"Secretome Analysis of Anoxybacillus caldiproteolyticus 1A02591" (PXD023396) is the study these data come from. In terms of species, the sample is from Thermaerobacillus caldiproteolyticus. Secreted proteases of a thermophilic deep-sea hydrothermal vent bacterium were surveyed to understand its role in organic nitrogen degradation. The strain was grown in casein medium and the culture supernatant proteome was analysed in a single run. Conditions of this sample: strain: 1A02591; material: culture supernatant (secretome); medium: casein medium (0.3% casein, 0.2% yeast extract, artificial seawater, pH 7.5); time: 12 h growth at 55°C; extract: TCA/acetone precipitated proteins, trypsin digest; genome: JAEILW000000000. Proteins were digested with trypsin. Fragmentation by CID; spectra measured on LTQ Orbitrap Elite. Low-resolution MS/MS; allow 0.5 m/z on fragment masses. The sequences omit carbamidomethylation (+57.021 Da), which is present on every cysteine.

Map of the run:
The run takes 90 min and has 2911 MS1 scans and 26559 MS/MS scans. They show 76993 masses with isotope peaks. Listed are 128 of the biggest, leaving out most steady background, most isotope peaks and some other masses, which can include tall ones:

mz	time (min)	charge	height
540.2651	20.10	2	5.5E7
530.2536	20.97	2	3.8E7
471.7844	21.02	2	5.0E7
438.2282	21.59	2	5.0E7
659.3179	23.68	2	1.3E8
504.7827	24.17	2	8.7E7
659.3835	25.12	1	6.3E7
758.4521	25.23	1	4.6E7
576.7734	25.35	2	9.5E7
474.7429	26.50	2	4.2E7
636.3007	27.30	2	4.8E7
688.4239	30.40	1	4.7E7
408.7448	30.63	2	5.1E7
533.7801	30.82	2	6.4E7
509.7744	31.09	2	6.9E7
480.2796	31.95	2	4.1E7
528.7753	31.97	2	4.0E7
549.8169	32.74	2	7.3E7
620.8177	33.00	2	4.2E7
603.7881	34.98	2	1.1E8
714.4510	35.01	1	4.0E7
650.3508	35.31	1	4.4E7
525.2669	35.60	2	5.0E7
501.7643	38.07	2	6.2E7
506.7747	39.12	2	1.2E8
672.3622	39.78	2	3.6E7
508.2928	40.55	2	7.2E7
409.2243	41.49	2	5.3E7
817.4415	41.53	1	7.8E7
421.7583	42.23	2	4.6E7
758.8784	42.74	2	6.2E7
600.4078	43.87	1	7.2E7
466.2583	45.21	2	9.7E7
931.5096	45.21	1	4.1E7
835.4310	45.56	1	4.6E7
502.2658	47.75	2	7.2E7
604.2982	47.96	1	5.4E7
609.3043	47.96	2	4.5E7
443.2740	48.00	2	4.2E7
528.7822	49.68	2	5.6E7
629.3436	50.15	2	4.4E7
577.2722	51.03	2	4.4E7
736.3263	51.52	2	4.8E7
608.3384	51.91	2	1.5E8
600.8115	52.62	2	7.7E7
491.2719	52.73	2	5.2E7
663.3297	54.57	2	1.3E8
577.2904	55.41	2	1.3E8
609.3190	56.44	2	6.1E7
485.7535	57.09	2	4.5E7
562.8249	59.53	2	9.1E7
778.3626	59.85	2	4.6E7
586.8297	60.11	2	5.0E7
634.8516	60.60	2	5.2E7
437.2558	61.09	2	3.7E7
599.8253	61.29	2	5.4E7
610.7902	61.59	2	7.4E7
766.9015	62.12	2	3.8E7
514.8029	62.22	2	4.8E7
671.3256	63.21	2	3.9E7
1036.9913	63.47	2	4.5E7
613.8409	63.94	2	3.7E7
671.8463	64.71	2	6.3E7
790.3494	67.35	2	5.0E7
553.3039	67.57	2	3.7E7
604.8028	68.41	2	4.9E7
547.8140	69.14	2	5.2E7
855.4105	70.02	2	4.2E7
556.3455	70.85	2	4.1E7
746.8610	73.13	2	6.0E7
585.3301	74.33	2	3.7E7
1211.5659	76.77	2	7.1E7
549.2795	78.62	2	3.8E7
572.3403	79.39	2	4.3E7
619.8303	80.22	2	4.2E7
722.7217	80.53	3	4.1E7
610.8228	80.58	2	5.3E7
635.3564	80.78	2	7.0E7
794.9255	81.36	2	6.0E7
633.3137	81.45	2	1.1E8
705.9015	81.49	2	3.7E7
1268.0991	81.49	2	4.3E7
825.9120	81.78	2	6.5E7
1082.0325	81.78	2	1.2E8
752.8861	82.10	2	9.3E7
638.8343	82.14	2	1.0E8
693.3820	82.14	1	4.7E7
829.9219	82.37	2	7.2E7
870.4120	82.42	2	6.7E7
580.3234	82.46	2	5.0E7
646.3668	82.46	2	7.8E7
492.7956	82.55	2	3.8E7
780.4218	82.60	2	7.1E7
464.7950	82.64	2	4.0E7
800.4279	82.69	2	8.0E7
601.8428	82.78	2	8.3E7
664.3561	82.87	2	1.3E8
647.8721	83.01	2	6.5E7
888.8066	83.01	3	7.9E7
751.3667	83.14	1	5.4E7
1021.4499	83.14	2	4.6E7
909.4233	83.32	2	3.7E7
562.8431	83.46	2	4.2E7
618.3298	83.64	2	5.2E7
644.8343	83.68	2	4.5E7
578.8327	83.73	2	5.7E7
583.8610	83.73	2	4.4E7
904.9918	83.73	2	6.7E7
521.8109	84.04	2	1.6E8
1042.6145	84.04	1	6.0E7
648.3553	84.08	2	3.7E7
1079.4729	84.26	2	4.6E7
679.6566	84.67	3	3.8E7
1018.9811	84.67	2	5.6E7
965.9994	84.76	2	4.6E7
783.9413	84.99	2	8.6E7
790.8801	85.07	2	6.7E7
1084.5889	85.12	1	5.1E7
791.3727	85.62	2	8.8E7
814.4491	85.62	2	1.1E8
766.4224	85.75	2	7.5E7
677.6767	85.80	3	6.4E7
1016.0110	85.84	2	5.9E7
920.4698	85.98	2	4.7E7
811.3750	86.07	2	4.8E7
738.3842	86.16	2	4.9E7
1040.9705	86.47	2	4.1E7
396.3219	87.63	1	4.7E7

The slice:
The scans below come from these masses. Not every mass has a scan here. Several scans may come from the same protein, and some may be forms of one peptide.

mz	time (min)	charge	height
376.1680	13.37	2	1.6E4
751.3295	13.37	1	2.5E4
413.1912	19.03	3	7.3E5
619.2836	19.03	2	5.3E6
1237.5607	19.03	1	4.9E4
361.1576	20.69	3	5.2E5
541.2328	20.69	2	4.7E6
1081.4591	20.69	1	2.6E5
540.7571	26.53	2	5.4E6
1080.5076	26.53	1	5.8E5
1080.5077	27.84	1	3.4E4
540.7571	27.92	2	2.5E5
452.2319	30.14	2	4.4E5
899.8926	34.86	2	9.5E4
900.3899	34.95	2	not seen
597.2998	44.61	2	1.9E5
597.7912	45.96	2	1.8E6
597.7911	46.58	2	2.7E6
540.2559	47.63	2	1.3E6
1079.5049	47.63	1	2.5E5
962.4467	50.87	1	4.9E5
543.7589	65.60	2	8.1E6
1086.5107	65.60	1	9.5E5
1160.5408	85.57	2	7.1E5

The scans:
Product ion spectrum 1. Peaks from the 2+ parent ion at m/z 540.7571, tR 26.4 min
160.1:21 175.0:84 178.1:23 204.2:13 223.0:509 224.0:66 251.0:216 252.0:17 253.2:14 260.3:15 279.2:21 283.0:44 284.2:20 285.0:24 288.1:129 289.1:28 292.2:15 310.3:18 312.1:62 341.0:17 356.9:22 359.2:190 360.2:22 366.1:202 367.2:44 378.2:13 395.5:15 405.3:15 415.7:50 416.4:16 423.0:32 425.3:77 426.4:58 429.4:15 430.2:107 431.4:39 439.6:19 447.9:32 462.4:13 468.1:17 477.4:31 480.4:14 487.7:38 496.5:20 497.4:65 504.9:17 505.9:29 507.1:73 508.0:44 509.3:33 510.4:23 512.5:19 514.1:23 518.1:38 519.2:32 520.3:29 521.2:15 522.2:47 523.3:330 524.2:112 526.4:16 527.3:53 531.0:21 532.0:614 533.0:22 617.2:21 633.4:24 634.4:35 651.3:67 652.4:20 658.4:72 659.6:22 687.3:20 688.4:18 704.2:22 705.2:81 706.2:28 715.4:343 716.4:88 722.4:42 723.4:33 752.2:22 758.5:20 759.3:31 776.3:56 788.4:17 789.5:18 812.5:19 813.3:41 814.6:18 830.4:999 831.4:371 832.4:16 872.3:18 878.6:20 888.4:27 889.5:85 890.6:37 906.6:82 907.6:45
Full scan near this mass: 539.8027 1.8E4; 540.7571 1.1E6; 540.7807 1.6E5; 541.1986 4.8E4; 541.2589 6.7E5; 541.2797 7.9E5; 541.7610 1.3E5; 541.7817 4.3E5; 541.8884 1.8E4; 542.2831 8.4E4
Candidate peptides:
#1 SYDGNNAAIR [0.99]
Protein: Neutral metalloproteinase (HNR31_000623, A0A7V9Z4I5, Thermaerobacillus caldiproteolyticus)
Fragment assignments: y1 (175.0); y2 (288.1); y3 (359.2); y4 (430.2); y6 (658.4); y7 (715.4); y8 (830.4); b2 (251.0); b3 (366.1); b4 (423.0); b6 (651.3); y5-NH3 (527.3); y8-NH3 (813.3); b7-H2O (704.2); b7-NH3 (705.2); b8-NH3 (776.3); b9-H2O (888.4); a2 (223.0); precursor-H2O(2+) (532.0); y3 isotope (360.2); b3 isotope (367.2); y4 isotope (431.4); b6 isotope (652.4); b7-NH3 isotope (706.2); y7 isotope (716.4); y8 isotope (831.4)

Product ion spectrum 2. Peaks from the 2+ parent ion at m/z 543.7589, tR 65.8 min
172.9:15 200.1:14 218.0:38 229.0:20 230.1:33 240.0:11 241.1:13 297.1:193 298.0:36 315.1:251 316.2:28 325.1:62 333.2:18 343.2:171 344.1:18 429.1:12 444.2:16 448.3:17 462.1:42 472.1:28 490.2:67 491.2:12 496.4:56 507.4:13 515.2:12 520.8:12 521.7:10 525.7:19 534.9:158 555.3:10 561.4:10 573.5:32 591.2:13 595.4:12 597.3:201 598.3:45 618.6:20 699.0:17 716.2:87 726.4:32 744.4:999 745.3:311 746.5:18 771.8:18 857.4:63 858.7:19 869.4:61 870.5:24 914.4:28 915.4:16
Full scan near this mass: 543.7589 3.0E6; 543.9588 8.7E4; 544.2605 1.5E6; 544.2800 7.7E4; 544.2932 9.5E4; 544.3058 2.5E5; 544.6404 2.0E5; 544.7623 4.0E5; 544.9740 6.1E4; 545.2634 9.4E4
Candidate peptides:
#1 GN[+0.9840]GIFTYDAK [0.98]
Protein: Neutral metalloproteinase (HNR31_000623, A0A7V9Z4I5, Thermaerobacillus caldiproteolyticus)
Fragment assignments: y2 (218.0); y4 (496.4); y5 (597.3); y6 (744.4); y7 (857.4); y8 (914.4); b3 (230.1); b4 (343.2); b5 (490.2); b8 (869.4); b4-H2O (325.1); b5-H2O (472.1); a5 (462.1); a4 or y3-H2O (315.1); precursor-H2O(2+) (534.9); b5 isotope (491.2); y5 isotope (598.3); y6 isotope (745.3); b8 isotope (870.5); y8 isotope (915.4)

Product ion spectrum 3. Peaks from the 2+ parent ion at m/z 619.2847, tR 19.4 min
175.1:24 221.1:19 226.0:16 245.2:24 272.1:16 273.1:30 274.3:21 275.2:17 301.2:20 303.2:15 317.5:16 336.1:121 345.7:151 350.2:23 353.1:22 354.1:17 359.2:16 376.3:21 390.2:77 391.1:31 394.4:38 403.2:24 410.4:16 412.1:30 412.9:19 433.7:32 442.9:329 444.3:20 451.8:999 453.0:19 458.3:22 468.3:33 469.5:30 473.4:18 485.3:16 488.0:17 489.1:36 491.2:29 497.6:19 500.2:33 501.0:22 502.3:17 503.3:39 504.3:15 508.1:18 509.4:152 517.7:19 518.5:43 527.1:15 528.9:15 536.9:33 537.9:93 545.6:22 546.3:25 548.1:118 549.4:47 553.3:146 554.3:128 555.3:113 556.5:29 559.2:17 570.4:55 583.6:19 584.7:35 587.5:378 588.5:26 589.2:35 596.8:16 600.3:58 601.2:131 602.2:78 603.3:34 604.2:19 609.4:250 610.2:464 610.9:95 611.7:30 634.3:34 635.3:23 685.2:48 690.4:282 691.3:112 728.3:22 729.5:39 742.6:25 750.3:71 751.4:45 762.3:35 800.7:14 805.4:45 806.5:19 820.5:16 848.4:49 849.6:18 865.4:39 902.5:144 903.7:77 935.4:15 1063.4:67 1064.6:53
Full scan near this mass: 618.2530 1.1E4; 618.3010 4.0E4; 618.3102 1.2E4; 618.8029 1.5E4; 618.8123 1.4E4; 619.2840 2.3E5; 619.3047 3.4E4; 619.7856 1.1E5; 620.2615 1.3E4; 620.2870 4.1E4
Candidate peptides:
#1 YGDPDHYSKR [0.99]
Protein: Neutral metalloproteinase (HNR31_000623, A0A7V9Z4I5, Thermaerobacillus caldiproteolyticus)
Fragment assignments: y1 (175.1); y3 (390.2); y4 (553.3); y5 (690.4); y5(2+) (345.7); y6 (805.4); y7 (902.5); y7(2+) (451.8); y8(2+) (509.4); y9(2+) (537.9); b3 (336.1); b5 (548.1); b6 (685.2); b7 (848.4); b9 (1063.4); y7-H2O(2+) (442.9); precursor-H2O(2+) (610.2); y5 isotope (691.3); y6 isotope (806.5)

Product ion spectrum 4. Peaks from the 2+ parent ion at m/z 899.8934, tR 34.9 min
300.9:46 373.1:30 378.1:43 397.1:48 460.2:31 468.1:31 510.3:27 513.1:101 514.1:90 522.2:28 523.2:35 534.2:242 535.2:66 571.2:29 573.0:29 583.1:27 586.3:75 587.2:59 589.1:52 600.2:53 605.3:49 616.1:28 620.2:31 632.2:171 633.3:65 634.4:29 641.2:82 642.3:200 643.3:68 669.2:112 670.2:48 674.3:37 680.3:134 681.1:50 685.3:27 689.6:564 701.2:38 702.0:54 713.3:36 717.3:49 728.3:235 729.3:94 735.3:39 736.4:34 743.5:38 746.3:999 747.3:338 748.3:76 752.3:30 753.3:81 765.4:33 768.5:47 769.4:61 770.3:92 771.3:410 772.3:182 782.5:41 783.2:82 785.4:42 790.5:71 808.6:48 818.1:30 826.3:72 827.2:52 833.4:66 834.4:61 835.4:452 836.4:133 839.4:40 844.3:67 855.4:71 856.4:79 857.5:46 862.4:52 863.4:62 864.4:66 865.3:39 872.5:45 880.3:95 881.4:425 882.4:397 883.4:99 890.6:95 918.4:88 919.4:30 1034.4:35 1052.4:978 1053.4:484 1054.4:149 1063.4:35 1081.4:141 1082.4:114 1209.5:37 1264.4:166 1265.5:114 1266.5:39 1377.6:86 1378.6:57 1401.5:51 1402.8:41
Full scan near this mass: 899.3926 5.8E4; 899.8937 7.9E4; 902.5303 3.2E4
Candidate peptides:
#1 SMSDPAKYGDPDHYSK at M+1 [0.99]
Protein: Neutral metalloproteinase (HNR31_000623, A0A7V9Z4I5, Thermaerobacillus caldiproteolyticus)
Fragment assignments: y3 (397.1); y4 (534.2); y6 (746.3); y8 (918.4); y9 (1081.4); y10 (1209.5); y11(2+) (641.2); y12 (1377.6); y12(2+) (689.6); b6 (589.1); b7 (717.3); b8 (880.3); b10 (1052.4); b12 (1264.4); b13 (1401.5); y5-NH3 (632.2); y6-H2O (728.3); y7-NH3 (844.3); y9-H2O (1063.4); y12-H2O(2+) (680.3); b6-H2O (571.2); b8-H2O (862.4); b8-NH3 (863.4); b10-H2O (1034.4); precursor-H2O(2+) (890.6); y4 isotope (535.2); y5-NH3 isotope (633.3); y6-H2O isotope (729.3); y6 isotope (747.3); b10 isotope (1053.4); y9 isotope (1082.4); b12 isotope (1265.5); y12 isotope (1378.6)

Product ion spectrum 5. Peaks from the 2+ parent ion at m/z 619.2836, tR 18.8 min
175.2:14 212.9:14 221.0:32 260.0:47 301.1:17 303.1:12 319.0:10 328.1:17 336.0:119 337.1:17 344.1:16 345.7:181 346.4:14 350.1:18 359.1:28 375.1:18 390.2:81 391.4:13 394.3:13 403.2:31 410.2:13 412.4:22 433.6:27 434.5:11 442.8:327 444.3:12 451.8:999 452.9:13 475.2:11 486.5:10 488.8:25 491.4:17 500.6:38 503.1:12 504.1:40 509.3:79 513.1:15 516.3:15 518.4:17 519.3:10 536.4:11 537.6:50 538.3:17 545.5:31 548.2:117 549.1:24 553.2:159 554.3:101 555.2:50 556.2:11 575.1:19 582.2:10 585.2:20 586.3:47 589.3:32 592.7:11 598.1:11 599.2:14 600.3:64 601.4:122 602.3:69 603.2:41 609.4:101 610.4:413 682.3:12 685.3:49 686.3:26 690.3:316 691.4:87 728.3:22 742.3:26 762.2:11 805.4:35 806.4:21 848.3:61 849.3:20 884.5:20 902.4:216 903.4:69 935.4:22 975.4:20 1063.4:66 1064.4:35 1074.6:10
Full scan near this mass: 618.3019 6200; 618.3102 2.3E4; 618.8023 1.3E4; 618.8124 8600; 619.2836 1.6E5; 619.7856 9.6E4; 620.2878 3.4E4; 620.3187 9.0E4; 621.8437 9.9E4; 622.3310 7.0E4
The same precursor as scan 3. Recurring here: scan 3's y3, y4, y5, y5(2+), y6, y7, y7(2+) and y8(2+).
Candidate peptides:
#1 YGDPDHYSKR [0.99]
Protein: Neutral metalloproteinase (HNR31_000623, A0A7V9Z4I5, Thermaerobacillus caldiproteolyticus)
Fragment assignments: y3 (390.2); y4 (553.2); y5 (690.3); y5(2+) (345.7); y6 (805.4); y6(2+) (403.2); y7 (902.4); y7(2+) (451.8); y8(2+) (509.3); b2 (221.0); b3 (336.0); b5 (548.2); b6 (685.3); b7 (848.3); b8 (935.4); b9 (1063.4); y7-H2O (884.5); y7-H2O(2+) (442.8); precursor-H2O(2+) (610.4); y3 isotope (391.4); b5 isotope (549.1); b6 isotope (686.3); y5 isotope (691.4); y6 isotope (806.4); b7 isotope (849.3); y7 isotope (903.4); b9 isotope (1064.4)

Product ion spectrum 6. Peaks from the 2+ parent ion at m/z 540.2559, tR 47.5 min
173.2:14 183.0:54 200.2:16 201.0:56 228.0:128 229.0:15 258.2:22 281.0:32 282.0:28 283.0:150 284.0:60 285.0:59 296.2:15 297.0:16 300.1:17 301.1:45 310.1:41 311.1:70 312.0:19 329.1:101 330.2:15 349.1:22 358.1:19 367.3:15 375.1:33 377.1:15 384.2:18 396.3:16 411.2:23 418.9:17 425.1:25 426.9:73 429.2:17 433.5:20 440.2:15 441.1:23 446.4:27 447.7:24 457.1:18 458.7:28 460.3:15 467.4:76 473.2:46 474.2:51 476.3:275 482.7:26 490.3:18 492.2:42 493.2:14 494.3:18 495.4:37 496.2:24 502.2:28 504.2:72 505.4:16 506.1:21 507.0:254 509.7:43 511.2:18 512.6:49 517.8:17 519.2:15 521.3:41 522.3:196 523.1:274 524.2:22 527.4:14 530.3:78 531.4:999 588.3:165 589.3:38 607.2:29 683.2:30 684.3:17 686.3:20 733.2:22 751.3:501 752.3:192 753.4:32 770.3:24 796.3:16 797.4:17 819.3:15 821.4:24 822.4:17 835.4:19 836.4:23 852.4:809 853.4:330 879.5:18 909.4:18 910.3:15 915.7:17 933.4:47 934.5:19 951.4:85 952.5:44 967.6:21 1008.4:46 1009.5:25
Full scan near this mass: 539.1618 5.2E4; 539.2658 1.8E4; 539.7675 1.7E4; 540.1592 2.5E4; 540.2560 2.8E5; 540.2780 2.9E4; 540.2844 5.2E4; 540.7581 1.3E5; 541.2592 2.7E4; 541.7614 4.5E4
Candidate peptides:
#1 AGVTYDYYK [0.99]
Protein: Neutral metalloproteinase (HNR31_000623, A0A7V9Z4I5, Thermaerobacillus caldiproteolyticus)
Fragment assignments: y2 (310.1); y3 (473.2); y4 (588.3); y5 (751.3); y6 (852.4); y7 (951.4); y7(2+) (476.3); y8 (1008.4); b3 (228.0); b4 (329.1); b5 (492.2); b6 (607.2); b7 (770.3); y5-H2O (733.2); b4-H2O (311.1); b5-H2O (474.2); precursor-H2O(2+) (531.4); b5 isotope (493.2); y6 isotope (853.4); y7 isotope (952.5); y8 isotope (1009.5)

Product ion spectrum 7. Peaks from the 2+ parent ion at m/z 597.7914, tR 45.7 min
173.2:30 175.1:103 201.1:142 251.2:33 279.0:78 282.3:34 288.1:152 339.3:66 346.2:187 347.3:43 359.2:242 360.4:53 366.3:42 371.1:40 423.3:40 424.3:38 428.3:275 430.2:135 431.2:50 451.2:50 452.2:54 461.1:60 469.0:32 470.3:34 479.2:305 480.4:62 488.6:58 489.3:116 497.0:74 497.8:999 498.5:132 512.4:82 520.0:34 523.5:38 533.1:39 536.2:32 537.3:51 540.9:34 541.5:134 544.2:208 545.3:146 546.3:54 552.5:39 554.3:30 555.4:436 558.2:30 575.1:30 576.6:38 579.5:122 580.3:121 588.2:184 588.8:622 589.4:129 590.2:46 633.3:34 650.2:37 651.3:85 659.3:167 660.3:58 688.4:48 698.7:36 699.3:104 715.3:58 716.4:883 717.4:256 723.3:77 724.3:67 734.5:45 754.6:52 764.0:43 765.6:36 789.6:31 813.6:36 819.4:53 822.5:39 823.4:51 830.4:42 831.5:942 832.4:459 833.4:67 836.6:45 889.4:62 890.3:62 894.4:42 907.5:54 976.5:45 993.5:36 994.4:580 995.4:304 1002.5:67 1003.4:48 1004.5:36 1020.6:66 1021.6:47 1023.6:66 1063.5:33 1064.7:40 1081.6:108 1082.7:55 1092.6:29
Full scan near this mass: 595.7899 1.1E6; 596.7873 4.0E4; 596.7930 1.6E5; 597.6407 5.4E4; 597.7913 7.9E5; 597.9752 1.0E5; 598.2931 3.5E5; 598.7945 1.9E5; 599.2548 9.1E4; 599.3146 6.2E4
Relative to scan 1, the neutral mass is about 114.07 Da heavier. The peaks in common include scan 1's y1, y2, y3 and y4.
Candidate peptides:
#1 LSYDGN[+0.9840]NAAIR [0.55]
#2 LSYDGNN[+0.9840]AAIR [0.40]
Protein: Neutral metalloproteinase (HNR31_000623, A0A7V9Z4I5, Thermaerobacillus caldiproteolyticus)
Fragment assignments (first sequence): y1 (175.1); y2 (288.1); y3 (359.2); y4 (430.2); y5 (544.2); y6 (659.3); y7 (716.4); y8 (831.5); y9 (994.4); y9(2+) (497.8); y10 (1081.6); y10(2+) (541.5); b2 (201.1); b4 (479.2); b5 (536.2); b6 (651.3); b9 (907.5); y7-NH3 (699.3); y10-H2O (1063.5); b3-H2O (346.2); b4-H2O (461.1); b6-H2O (633.3); b9-H2O (889.4); b9-NH3 (890.3); b10-H2O (1002.5); a4 (451.2); precursor-H2O(2+) (588.8); y3 isotope (360.4); y4 isotope (431.2); y6 isotope (660.3); y7 isotope (717.4); y8 isotope (832.4); y9 isotope (995.4); y10 isotope (1082.7)

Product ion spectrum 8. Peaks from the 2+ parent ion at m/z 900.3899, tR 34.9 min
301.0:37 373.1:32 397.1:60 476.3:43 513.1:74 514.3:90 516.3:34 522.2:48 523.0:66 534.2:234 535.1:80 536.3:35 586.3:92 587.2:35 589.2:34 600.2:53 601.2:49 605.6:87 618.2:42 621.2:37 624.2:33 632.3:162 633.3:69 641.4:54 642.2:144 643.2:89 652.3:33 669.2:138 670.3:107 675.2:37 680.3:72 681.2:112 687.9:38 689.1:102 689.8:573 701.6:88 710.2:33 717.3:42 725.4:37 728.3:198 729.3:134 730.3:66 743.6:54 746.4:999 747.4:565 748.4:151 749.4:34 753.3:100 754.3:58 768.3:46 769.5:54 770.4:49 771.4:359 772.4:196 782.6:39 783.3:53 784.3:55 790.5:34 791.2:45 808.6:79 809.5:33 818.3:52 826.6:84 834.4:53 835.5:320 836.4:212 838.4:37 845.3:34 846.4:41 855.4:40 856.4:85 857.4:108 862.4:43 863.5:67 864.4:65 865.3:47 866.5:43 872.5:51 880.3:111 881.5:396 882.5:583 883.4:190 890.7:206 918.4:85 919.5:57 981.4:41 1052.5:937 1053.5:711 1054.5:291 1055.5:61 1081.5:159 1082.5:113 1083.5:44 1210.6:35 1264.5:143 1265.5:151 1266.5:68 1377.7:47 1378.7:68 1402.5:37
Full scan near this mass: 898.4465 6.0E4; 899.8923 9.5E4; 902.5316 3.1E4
Candidate peptides:
#1 SMSDPAKYGDPDHYSK at M+2 [0.90]
Protein: Neutral metalloproteinase (HNR31_000623, A0A7V9Z4I5, Thermaerobacillus caldiproteolyticus)
Fragment assignments: y3 (397.1); y4 (534.2); y6 (746.4); y8 (918.4); y9 (1081.5); y10(2+) (605.6); y12 (1377.7); y14(2+) (790.5); y15(2+) (856.4); b6 (589.2); b7 (717.3); b8 (880.3); b10 (1052.5); b12 (1264.5); y4-H2O (516.3); y5-NH3 (632.3); y6-H2O (728.3); b8-H2O (862.4); b8-NH3 (863.5); precursor-H2O(2+) (890.7); y4 isotope (535.1); y5-NH3 isotope (633.3); y6 isotope (747.4); b10 isotope (1053.5); y9 isotope (1082.5)

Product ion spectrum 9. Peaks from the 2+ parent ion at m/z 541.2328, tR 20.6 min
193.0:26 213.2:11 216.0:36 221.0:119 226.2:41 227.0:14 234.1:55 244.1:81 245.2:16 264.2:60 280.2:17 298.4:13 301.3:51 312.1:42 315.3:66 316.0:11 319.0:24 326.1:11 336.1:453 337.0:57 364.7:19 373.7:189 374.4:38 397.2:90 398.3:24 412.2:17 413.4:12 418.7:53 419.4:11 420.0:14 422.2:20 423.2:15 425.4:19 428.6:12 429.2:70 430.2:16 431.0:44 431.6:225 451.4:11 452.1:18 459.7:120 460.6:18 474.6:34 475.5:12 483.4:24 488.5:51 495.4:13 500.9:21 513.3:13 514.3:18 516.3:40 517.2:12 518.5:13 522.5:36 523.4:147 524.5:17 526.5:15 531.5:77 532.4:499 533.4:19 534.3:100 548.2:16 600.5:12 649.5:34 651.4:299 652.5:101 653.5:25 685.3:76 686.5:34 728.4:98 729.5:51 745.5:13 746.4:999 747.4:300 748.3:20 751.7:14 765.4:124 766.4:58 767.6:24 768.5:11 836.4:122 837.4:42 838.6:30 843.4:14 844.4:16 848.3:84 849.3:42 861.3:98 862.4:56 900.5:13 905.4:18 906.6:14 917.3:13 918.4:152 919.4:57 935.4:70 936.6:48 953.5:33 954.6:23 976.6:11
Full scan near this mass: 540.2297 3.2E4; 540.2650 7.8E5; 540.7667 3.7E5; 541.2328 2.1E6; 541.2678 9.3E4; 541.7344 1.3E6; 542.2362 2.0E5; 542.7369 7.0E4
Against scan 5, the neutral mass is about 156.10 Da lighter. Recurring here: scan 5's b2, b3, b6, b7 and b8. Moved by the same mass, divided by the ion's charge: that scan's y3 to 234.1 (y2 here), y4 to 397.2 (y3 here), y5 to 534.3 (y4 here), y7 to 746.4 (y6 here), y7(2+) to 373.7 (y6(2+) here).
Candidate peptides:
#1 YGDPDHYSK [0.99]
Protein: Neutral metalloproteinase (HNR31_000623, A0A7V9Z4I5, Thermaerobacillus caldiproteolyticus)
Fragment assignments: y2 (234.1); y3 (397.2); y4 (534.3); y6 (746.4); y6(2+) (373.7); y7 (861.3); y8 (918.4); y8(2+) (459.7); b2 (221.0); b3 (336.1); b6 (685.3); b7 (848.3); b8 (935.4); y2-H2O (216.0); y4-H2O (516.3); y6-H2O (728.4); a2 (193.0); precursor-H2O(2+) (532.4); y3 isotope (398.3); b6 isotope (686.5); y6-H2O isotope (729.5); y6 isotope (747.4); b7 isotope (849.3); y7 isotope (862.4); y8 isotope (919.4); b8 isotope (936.6)

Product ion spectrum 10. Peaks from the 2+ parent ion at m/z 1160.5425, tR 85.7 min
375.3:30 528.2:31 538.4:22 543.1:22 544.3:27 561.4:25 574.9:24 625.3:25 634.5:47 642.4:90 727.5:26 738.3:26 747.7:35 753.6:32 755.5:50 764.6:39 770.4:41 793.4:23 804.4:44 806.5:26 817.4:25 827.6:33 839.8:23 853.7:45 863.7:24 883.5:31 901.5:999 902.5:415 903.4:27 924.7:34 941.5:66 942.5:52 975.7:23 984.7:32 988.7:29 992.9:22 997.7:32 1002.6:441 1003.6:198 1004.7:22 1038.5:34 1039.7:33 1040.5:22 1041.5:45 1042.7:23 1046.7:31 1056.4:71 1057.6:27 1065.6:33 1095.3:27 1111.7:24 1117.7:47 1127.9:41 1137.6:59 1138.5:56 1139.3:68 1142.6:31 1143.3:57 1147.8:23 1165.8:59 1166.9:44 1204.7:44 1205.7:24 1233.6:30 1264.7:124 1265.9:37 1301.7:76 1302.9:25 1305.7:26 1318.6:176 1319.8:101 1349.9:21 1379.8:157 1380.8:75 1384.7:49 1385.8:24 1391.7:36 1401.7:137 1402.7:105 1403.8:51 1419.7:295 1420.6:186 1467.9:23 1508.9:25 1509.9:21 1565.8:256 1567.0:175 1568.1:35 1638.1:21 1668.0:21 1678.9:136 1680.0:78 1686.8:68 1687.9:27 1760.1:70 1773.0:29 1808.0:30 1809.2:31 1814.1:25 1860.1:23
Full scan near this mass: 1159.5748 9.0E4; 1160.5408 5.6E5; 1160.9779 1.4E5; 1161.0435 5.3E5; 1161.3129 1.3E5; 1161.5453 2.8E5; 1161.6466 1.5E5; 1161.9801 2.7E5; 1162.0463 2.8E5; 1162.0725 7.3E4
Candidate peptides:
#1 NPDWEIGEDVYTPGISGDSLR [0.99]
Protein: Neutral metalloproteinase (HNR31_000623, A0A7V9Z4I5, Thermaerobacillus caldiproteolyticus)
Fragment assignments: y3 (375.3); y6 (634.5); y8 (804.4); y9 (901.5); y10 (1002.6); y11 (1165.8); y12 (1264.7); y13 (1379.8); y14 (1508.9); y15 (1565.8); y16 (1678.9); y17 (1808.0); b5 (642.4); b6 (755.5); b8 (941.5); b9 (1056.4); b11 (1318.6); b12 (1419.7); b15 (1686.8); y9-H2O (883.5); b5-NH3 (625.3); b6-NH3 (738.3); b9-H2O (1038.5); b10-H2O (1137.6); b12-H2O (1401.7); a6 (727.5); a12 (1391.7); y9 isotope (902.5); y10 isotope (1003.6); b9 isotope (1057.6); y11 isotope (1166.9); b11 isotope (1319.8); y13 isotope (1380.8); b12-H2O isotope (1402.7); b12 isotope (1420.6); y14 isotope (1509.9); y15 isotope (1567.0); y16 isotope (1680.0); b15 isotope (1687.9); y17 isotope (1809.2)

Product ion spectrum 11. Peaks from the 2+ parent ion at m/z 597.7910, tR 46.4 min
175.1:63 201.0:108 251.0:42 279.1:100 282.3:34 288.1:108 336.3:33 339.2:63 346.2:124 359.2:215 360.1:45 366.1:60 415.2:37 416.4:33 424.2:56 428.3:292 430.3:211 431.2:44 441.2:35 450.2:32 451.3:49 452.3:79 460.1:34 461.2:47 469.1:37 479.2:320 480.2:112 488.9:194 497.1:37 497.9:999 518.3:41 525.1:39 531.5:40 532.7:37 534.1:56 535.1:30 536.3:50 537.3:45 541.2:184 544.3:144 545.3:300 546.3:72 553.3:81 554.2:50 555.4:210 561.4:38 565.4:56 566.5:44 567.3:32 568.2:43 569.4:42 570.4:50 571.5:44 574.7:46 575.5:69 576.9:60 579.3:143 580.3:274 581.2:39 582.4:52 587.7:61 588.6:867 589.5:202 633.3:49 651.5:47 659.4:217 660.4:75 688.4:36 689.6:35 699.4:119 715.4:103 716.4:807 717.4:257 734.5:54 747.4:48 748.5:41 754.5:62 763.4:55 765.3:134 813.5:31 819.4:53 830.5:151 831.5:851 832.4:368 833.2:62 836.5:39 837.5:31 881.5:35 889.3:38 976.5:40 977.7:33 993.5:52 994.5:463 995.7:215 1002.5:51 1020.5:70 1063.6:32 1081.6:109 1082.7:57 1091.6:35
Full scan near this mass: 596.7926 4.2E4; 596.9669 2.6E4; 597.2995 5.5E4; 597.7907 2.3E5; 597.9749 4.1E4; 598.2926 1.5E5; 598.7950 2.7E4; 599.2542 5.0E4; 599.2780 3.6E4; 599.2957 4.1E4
Against scan 1, the neutral mass is about 114.07 Da heavier. Shared peaks include that scan's y1, y2, y3 and y4. Shifted by that mass: scan 1's b6 to 765.3 (b7 here).
Candidate peptides:
#1 LSYDGN[+0.9840]NAAIR [0.60]
#2 LSYDGNN[+0.9840]AAIR [0.40]
Protein: Neutral metalloproteinase (HNR31_000623, A0A7V9Z4I5, Thermaerobacillus caldiproteolyticus)
Fragment assignments (first sequence): y1 (175.1); y2 (288.1); y3 (359.2); y4 (430.3); y5 (544.3); y6 (659.4); y7 (716.4); y8 (831.5); y9 (994.5); y9(2+) (497.9); y10 (1081.6); y10(2+) (541.2); b2 (201.0); b4 (479.2); b5 (536.3); b7 (765.3); b10 (1020.5); y7-NH3 (699.4); y8-H2O (813.5); y9-H2O (976.5); y9-H2O(2+) (488.9); b3-H2O (346.2); b4-H2O (461.2); b5-H2O (518.3); b6-H2O (633.3); b7-H2O (747.4); b8-NH3 (819.4); b9-H2O (889.3); b10-H2O (1002.5); a4 (451.3); precursor-H2O(2+) (588.6); y3 isotope (360.1); y4 isotope (431.2); b4 isotope (480.2); y6 isotope (660.4); y7 isotope (717.4); y8 isotope (832.4); y9 isotope (995.7); y10 isotope (1082.7)

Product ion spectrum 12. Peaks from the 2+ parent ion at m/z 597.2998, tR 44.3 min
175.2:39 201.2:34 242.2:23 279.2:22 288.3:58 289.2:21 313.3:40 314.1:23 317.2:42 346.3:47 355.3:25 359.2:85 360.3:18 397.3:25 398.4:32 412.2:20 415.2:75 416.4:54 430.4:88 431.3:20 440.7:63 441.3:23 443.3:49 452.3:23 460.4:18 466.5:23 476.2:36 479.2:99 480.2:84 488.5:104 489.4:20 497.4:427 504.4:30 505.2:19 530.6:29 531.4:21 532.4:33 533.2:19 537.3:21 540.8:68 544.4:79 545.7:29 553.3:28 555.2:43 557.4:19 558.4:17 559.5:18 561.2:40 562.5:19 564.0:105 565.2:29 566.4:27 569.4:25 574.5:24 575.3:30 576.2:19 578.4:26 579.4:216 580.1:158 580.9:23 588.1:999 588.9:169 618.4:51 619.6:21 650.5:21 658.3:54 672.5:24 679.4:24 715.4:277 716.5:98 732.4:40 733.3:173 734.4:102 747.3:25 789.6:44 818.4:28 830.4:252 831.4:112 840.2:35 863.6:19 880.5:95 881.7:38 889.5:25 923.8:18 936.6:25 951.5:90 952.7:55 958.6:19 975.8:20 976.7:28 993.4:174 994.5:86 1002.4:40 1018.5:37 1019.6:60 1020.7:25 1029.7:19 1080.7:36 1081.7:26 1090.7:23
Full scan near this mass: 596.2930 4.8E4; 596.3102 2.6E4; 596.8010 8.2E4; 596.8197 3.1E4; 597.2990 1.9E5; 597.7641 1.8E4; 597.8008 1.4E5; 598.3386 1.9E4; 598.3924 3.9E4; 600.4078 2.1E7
Against scan 1, this peptide measures about 113.09 Da heavier. The peaks in common include scan 1's y1, y2, y3, y4, y6, y7 and y8. Shifted by that mass: scan 1's b3 to 479.2 (b4 here).
Candidate peptides:
#1 LSYDGNNAAIR [0.99]
Protein: Neutral metalloproteinase (HNR31_000623, A0A7V9Z4I5, Thermaerobacillus caldiproteolyticus)
Fragment assignments: y1 (175.2); y2 (288.3); y3 (359.2); y4 (430.4); y5 (544.4); y6 (658.3); y7 (715.4); y8 (830.4); y9 (993.4); y9(2+) (497.4); b2 (201.2); b4 (479.2); b10 (1019.6); y9-H2O(2+) (488.5); b7-NH3 (747.3); b8-NH3 (818.4); b9-NH3 (889.5); b10-NH3 (1002.4); precursor-H2O(2+) (588.1); y3 isotope (360.3); y4 isotope (431.3); y7 isotope (716.5); y8 isotope (831.4); y9 isotope (994.5); b10 isotope (1020.7)

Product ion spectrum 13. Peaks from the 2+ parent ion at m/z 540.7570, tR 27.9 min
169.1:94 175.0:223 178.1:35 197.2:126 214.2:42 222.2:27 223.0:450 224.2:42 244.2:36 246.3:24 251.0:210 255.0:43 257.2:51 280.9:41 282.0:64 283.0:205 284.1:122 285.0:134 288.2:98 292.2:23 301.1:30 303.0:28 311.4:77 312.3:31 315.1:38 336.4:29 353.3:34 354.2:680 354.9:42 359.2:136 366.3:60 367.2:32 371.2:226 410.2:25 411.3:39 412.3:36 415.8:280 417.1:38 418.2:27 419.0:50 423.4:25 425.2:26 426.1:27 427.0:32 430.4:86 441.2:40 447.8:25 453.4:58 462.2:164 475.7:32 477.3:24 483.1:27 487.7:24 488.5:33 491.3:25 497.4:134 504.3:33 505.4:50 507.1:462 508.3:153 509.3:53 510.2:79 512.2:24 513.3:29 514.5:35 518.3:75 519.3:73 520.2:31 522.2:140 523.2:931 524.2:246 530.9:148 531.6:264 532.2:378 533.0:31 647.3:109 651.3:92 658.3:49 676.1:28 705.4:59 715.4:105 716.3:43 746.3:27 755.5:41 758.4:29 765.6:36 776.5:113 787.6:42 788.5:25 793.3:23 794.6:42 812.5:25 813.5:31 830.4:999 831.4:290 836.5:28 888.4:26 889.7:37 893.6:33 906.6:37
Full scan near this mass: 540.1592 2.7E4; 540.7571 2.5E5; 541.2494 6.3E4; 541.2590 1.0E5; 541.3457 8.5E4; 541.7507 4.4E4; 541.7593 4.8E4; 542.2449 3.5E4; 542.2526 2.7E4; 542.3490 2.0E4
The same precursor as scan 1, but 2 min later. Recurring here: that scan's b6, y1, y2, y3, y4, y6, y7 and y8.
Candidate peptides:
#1 SYDGNNAAIR [0.99]
Protein: Neutral metalloproteinase (HNR31_000623, A0A7V9Z4I5, Thermaerobacillus caldiproteolyticus)
Fragment assignments: y1 (175.0); y2 (288.2); y3 (359.2); y4 (430.4); y6 (658.3); y7 (715.4); y8 (830.4); y8(2+) (415.8); y9(2+) (497.4); b2 (251.0); b6 (651.3); b8 (793.3); b9-H2O (888.4); a2 (223.0); precursor-H2O(2+) (531.6); y7 isotope (716.3); y8 isotope (831.4)

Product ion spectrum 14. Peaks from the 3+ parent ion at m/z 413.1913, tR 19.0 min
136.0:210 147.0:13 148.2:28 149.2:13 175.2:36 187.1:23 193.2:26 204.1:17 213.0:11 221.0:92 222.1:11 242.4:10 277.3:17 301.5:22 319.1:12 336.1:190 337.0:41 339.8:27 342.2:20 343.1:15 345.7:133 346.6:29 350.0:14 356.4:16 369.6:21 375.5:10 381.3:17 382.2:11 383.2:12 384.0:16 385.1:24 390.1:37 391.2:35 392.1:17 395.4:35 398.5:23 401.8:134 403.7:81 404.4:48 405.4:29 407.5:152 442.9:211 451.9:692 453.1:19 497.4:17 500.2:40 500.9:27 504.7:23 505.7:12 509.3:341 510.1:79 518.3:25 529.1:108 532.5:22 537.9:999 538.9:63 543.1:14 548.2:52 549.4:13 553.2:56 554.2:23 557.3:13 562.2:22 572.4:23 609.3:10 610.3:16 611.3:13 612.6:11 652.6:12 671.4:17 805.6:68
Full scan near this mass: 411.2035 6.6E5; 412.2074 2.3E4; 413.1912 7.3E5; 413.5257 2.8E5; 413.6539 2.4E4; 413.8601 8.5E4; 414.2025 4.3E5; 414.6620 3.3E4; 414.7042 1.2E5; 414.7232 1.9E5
Same neutral mass as scan 5, at another charge and at about the same time. The peaks in common include that scan's b2, b3, b5, y3, y4, y5(2+), y7(2+) and y8(2+).
Candidate peptides:
#1 YGDPDHYSKR [0.99]
Protein: Neutral metalloproteinase (HNR31_000623, A0A7V9Z4I5, Thermaerobacillus caldiproteolyticus)
Fragment assignments: y3 (390.1); y4 (553.2); y5(2+) (345.7); y7(2+) (451.9); y8(2+) (509.3); y9(2+) (537.9); b2 (221.0); b3 (336.1); b5 (548.2); y7-H2O(2+) (442.9); y9-H2O(2+) or y9-NH3(2+) (529.1); precursor-H2O(3+) (407.5); imm. Y (136.0); y4 isotope (554.2)

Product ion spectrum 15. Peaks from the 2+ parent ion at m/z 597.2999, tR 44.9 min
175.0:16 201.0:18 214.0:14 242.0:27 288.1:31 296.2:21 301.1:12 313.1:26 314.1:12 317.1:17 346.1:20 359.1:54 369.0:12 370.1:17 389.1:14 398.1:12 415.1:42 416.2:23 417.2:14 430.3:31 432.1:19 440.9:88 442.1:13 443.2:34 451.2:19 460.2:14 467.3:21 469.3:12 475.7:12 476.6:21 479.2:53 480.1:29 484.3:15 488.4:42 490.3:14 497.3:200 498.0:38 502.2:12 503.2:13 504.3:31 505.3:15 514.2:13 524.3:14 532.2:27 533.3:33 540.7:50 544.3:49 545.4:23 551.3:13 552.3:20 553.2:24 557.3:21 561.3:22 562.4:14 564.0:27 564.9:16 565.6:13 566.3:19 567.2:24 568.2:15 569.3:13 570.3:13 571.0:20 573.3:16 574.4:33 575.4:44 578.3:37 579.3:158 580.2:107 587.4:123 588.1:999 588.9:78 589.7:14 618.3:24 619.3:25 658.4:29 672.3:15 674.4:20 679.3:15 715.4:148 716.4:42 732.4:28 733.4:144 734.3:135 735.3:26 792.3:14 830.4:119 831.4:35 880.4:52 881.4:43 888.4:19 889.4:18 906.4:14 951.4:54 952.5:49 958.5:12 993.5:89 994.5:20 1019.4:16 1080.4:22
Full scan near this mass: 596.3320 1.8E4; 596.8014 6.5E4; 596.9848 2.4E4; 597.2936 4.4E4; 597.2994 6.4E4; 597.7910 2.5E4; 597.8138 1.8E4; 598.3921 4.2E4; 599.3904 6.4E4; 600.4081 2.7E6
The same precursor as scan 12. Recurring here: scan 12's y3, y4, y5, y6, y7, y8, y9 and y9(2+).
Candidate peptides:
#1 LSYDGNNAAIR [0.99]
Protein: Neutral metalloproteinase (HNR31_000623, A0A7V9Z4I5, Thermaerobacillus caldiproteolyticus)
Fragment assignments: y2 (288.1); y3 (359.1); y4 (430.3); y5 (544.3); y6 (658.4); y7 (715.4); y8 (830.4); y9 (993.5); y9(2+) (497.3); y10 (1080.4); y10(2+) (540.7); b4 (479.2); b3-H2O (346.1); precursor-H2O(2+) (588.1); y5 isotope (545.4); y7 isotope (716.4); y8 isotope (831.4); y9 isotope (994.5)

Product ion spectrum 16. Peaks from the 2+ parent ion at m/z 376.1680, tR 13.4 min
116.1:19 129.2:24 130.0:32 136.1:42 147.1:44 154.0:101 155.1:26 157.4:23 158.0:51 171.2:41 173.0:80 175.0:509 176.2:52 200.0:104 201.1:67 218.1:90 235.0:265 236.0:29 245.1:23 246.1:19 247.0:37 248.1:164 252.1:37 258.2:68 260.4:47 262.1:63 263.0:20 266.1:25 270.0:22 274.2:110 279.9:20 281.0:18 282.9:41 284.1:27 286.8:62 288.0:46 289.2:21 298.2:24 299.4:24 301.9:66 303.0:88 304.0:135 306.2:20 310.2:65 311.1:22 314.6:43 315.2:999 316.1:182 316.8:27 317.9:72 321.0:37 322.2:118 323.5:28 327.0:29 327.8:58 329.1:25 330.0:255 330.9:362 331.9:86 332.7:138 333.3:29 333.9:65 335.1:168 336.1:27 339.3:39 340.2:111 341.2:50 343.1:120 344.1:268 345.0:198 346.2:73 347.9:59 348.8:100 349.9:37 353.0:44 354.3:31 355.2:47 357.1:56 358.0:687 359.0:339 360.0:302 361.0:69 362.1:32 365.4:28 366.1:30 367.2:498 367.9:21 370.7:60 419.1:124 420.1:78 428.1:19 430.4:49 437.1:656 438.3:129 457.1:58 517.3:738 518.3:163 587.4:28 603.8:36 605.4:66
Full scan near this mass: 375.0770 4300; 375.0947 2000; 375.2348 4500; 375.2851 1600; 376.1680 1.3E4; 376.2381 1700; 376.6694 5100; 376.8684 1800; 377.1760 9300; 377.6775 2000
Candidate peptides:
#1 SM[+15.9949]SDPAK [0.99]
Protein: Neutral metalloproteinase (HNR31_000623, A0A7V9Z4I5, Thermaerobacillus caldiproteolyticus)
Fragment assignments: y1 (147.1); y3 (315.2); y5 (517.3); y6(2+) (332.7); b2 (235.0); b3 (322.2); b4 (437.1); y3-NH3 (298.2); b4-H2O (419.1); y2 or b2-NH3 (218.1); precursor-H2O(2+) (367.2); b4 isotope (438.3); y5 isotope (518.3)

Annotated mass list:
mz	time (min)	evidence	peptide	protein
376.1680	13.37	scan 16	SM[+15.9949]SDPAK	Neutral metalloproteinase (A0A7V9Z4I5)
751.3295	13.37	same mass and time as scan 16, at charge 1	SM[+15.9949]SDPAK	Neutral metalloproteinase (A0A7V9Z4I5)
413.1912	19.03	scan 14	YGDPDHYSKR	Neutral metalloproteinase (A0A7V9Z4I5)
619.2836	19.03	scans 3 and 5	YGDPDHYSKR	Neutral metalloproteinase (A0A7V9Z4I5)
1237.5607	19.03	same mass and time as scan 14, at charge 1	YGDPDHYSKR	Neutral metalloproteinase (A0A7V9Z4I5)
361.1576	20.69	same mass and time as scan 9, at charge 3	YGDPDHYSK	Neutral metalloproteinase (A0A7V9Z4I5)
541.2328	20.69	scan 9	YGDPDHYSK	Neutral metalloproteinase (A0A7V9Z4I5)
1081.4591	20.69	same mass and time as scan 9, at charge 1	YGDPDHYSK	Neutral metalloproteinase (A0A7V9Z4I5)
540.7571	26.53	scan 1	SYDGNNAAIR	Neutral metalloproteinase (A0A7V9Z4I5)
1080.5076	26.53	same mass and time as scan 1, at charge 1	SYDGNNAAIR	Neutral metalloproteinase (A0A7V9Z4I5)
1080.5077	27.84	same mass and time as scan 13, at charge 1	SYDGNNAAIR	Neutral metalloproteinase (A0A7V9Z4I5)
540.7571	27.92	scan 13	SYDGNNAAIR	Neutral metalloproteinase (A0A7V9Z4I5)
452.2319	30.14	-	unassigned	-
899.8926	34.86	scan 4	SMSDPAKYGDPDHYSK at M+1	Neutral metalloproteinase (A0A7V9Z4I5)
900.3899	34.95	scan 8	SMSDPAKYGDPDHYSK at M+2	Neutral metalloproteinase (A0A7V9Z4I5)
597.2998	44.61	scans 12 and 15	LSYDGNNAAIR	Neutral metalloproteinase (A0A7V9Z4I5)
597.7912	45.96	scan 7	LSYDGN[+0.9840]NAAIR (site uncertain)	Neutral metalloproteinase (A0A7V9Z4I5)
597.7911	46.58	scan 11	LSYDGN[+0.9840]NAAIR (site uncertain)	Neutral metalloproteinase (A0A7V9Z4I5)
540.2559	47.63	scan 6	AGVTYDYYK	Neutral metalloproteinase (A0A7V9Z4I5)
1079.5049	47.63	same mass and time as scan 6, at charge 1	AGVTYDYYK	Neutral metalloproteinase (A0A7V9Z4I5)
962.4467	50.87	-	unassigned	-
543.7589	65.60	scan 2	GN[+0.9840]GIFTYDAK	Neutral metalloproteinase (A0A7V9Z4I5)
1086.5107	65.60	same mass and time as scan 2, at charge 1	GN[+0.9840]GIFTYDAK	Neutral metalloproteinase (A0A7V9Z4I5)
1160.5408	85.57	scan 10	NPDWEIGEDVYTPGISGDSLR	Neutral metalloproteinase (A0A7V9Z4I5)

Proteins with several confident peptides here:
- Scans 1, 2, 3, 4, 5, 6, 7, 8, 9, 10, 11, 12, 13, 14, 15 and 16: 9 peptides of Neutral metalloproteinase (HNR31_000623, A0A7V9Z4I5, Thermaerobacillus caldiproteolyticus). These scans cover residues 270-279, 311-319, 325-335 and 417-454 of its 550 residues.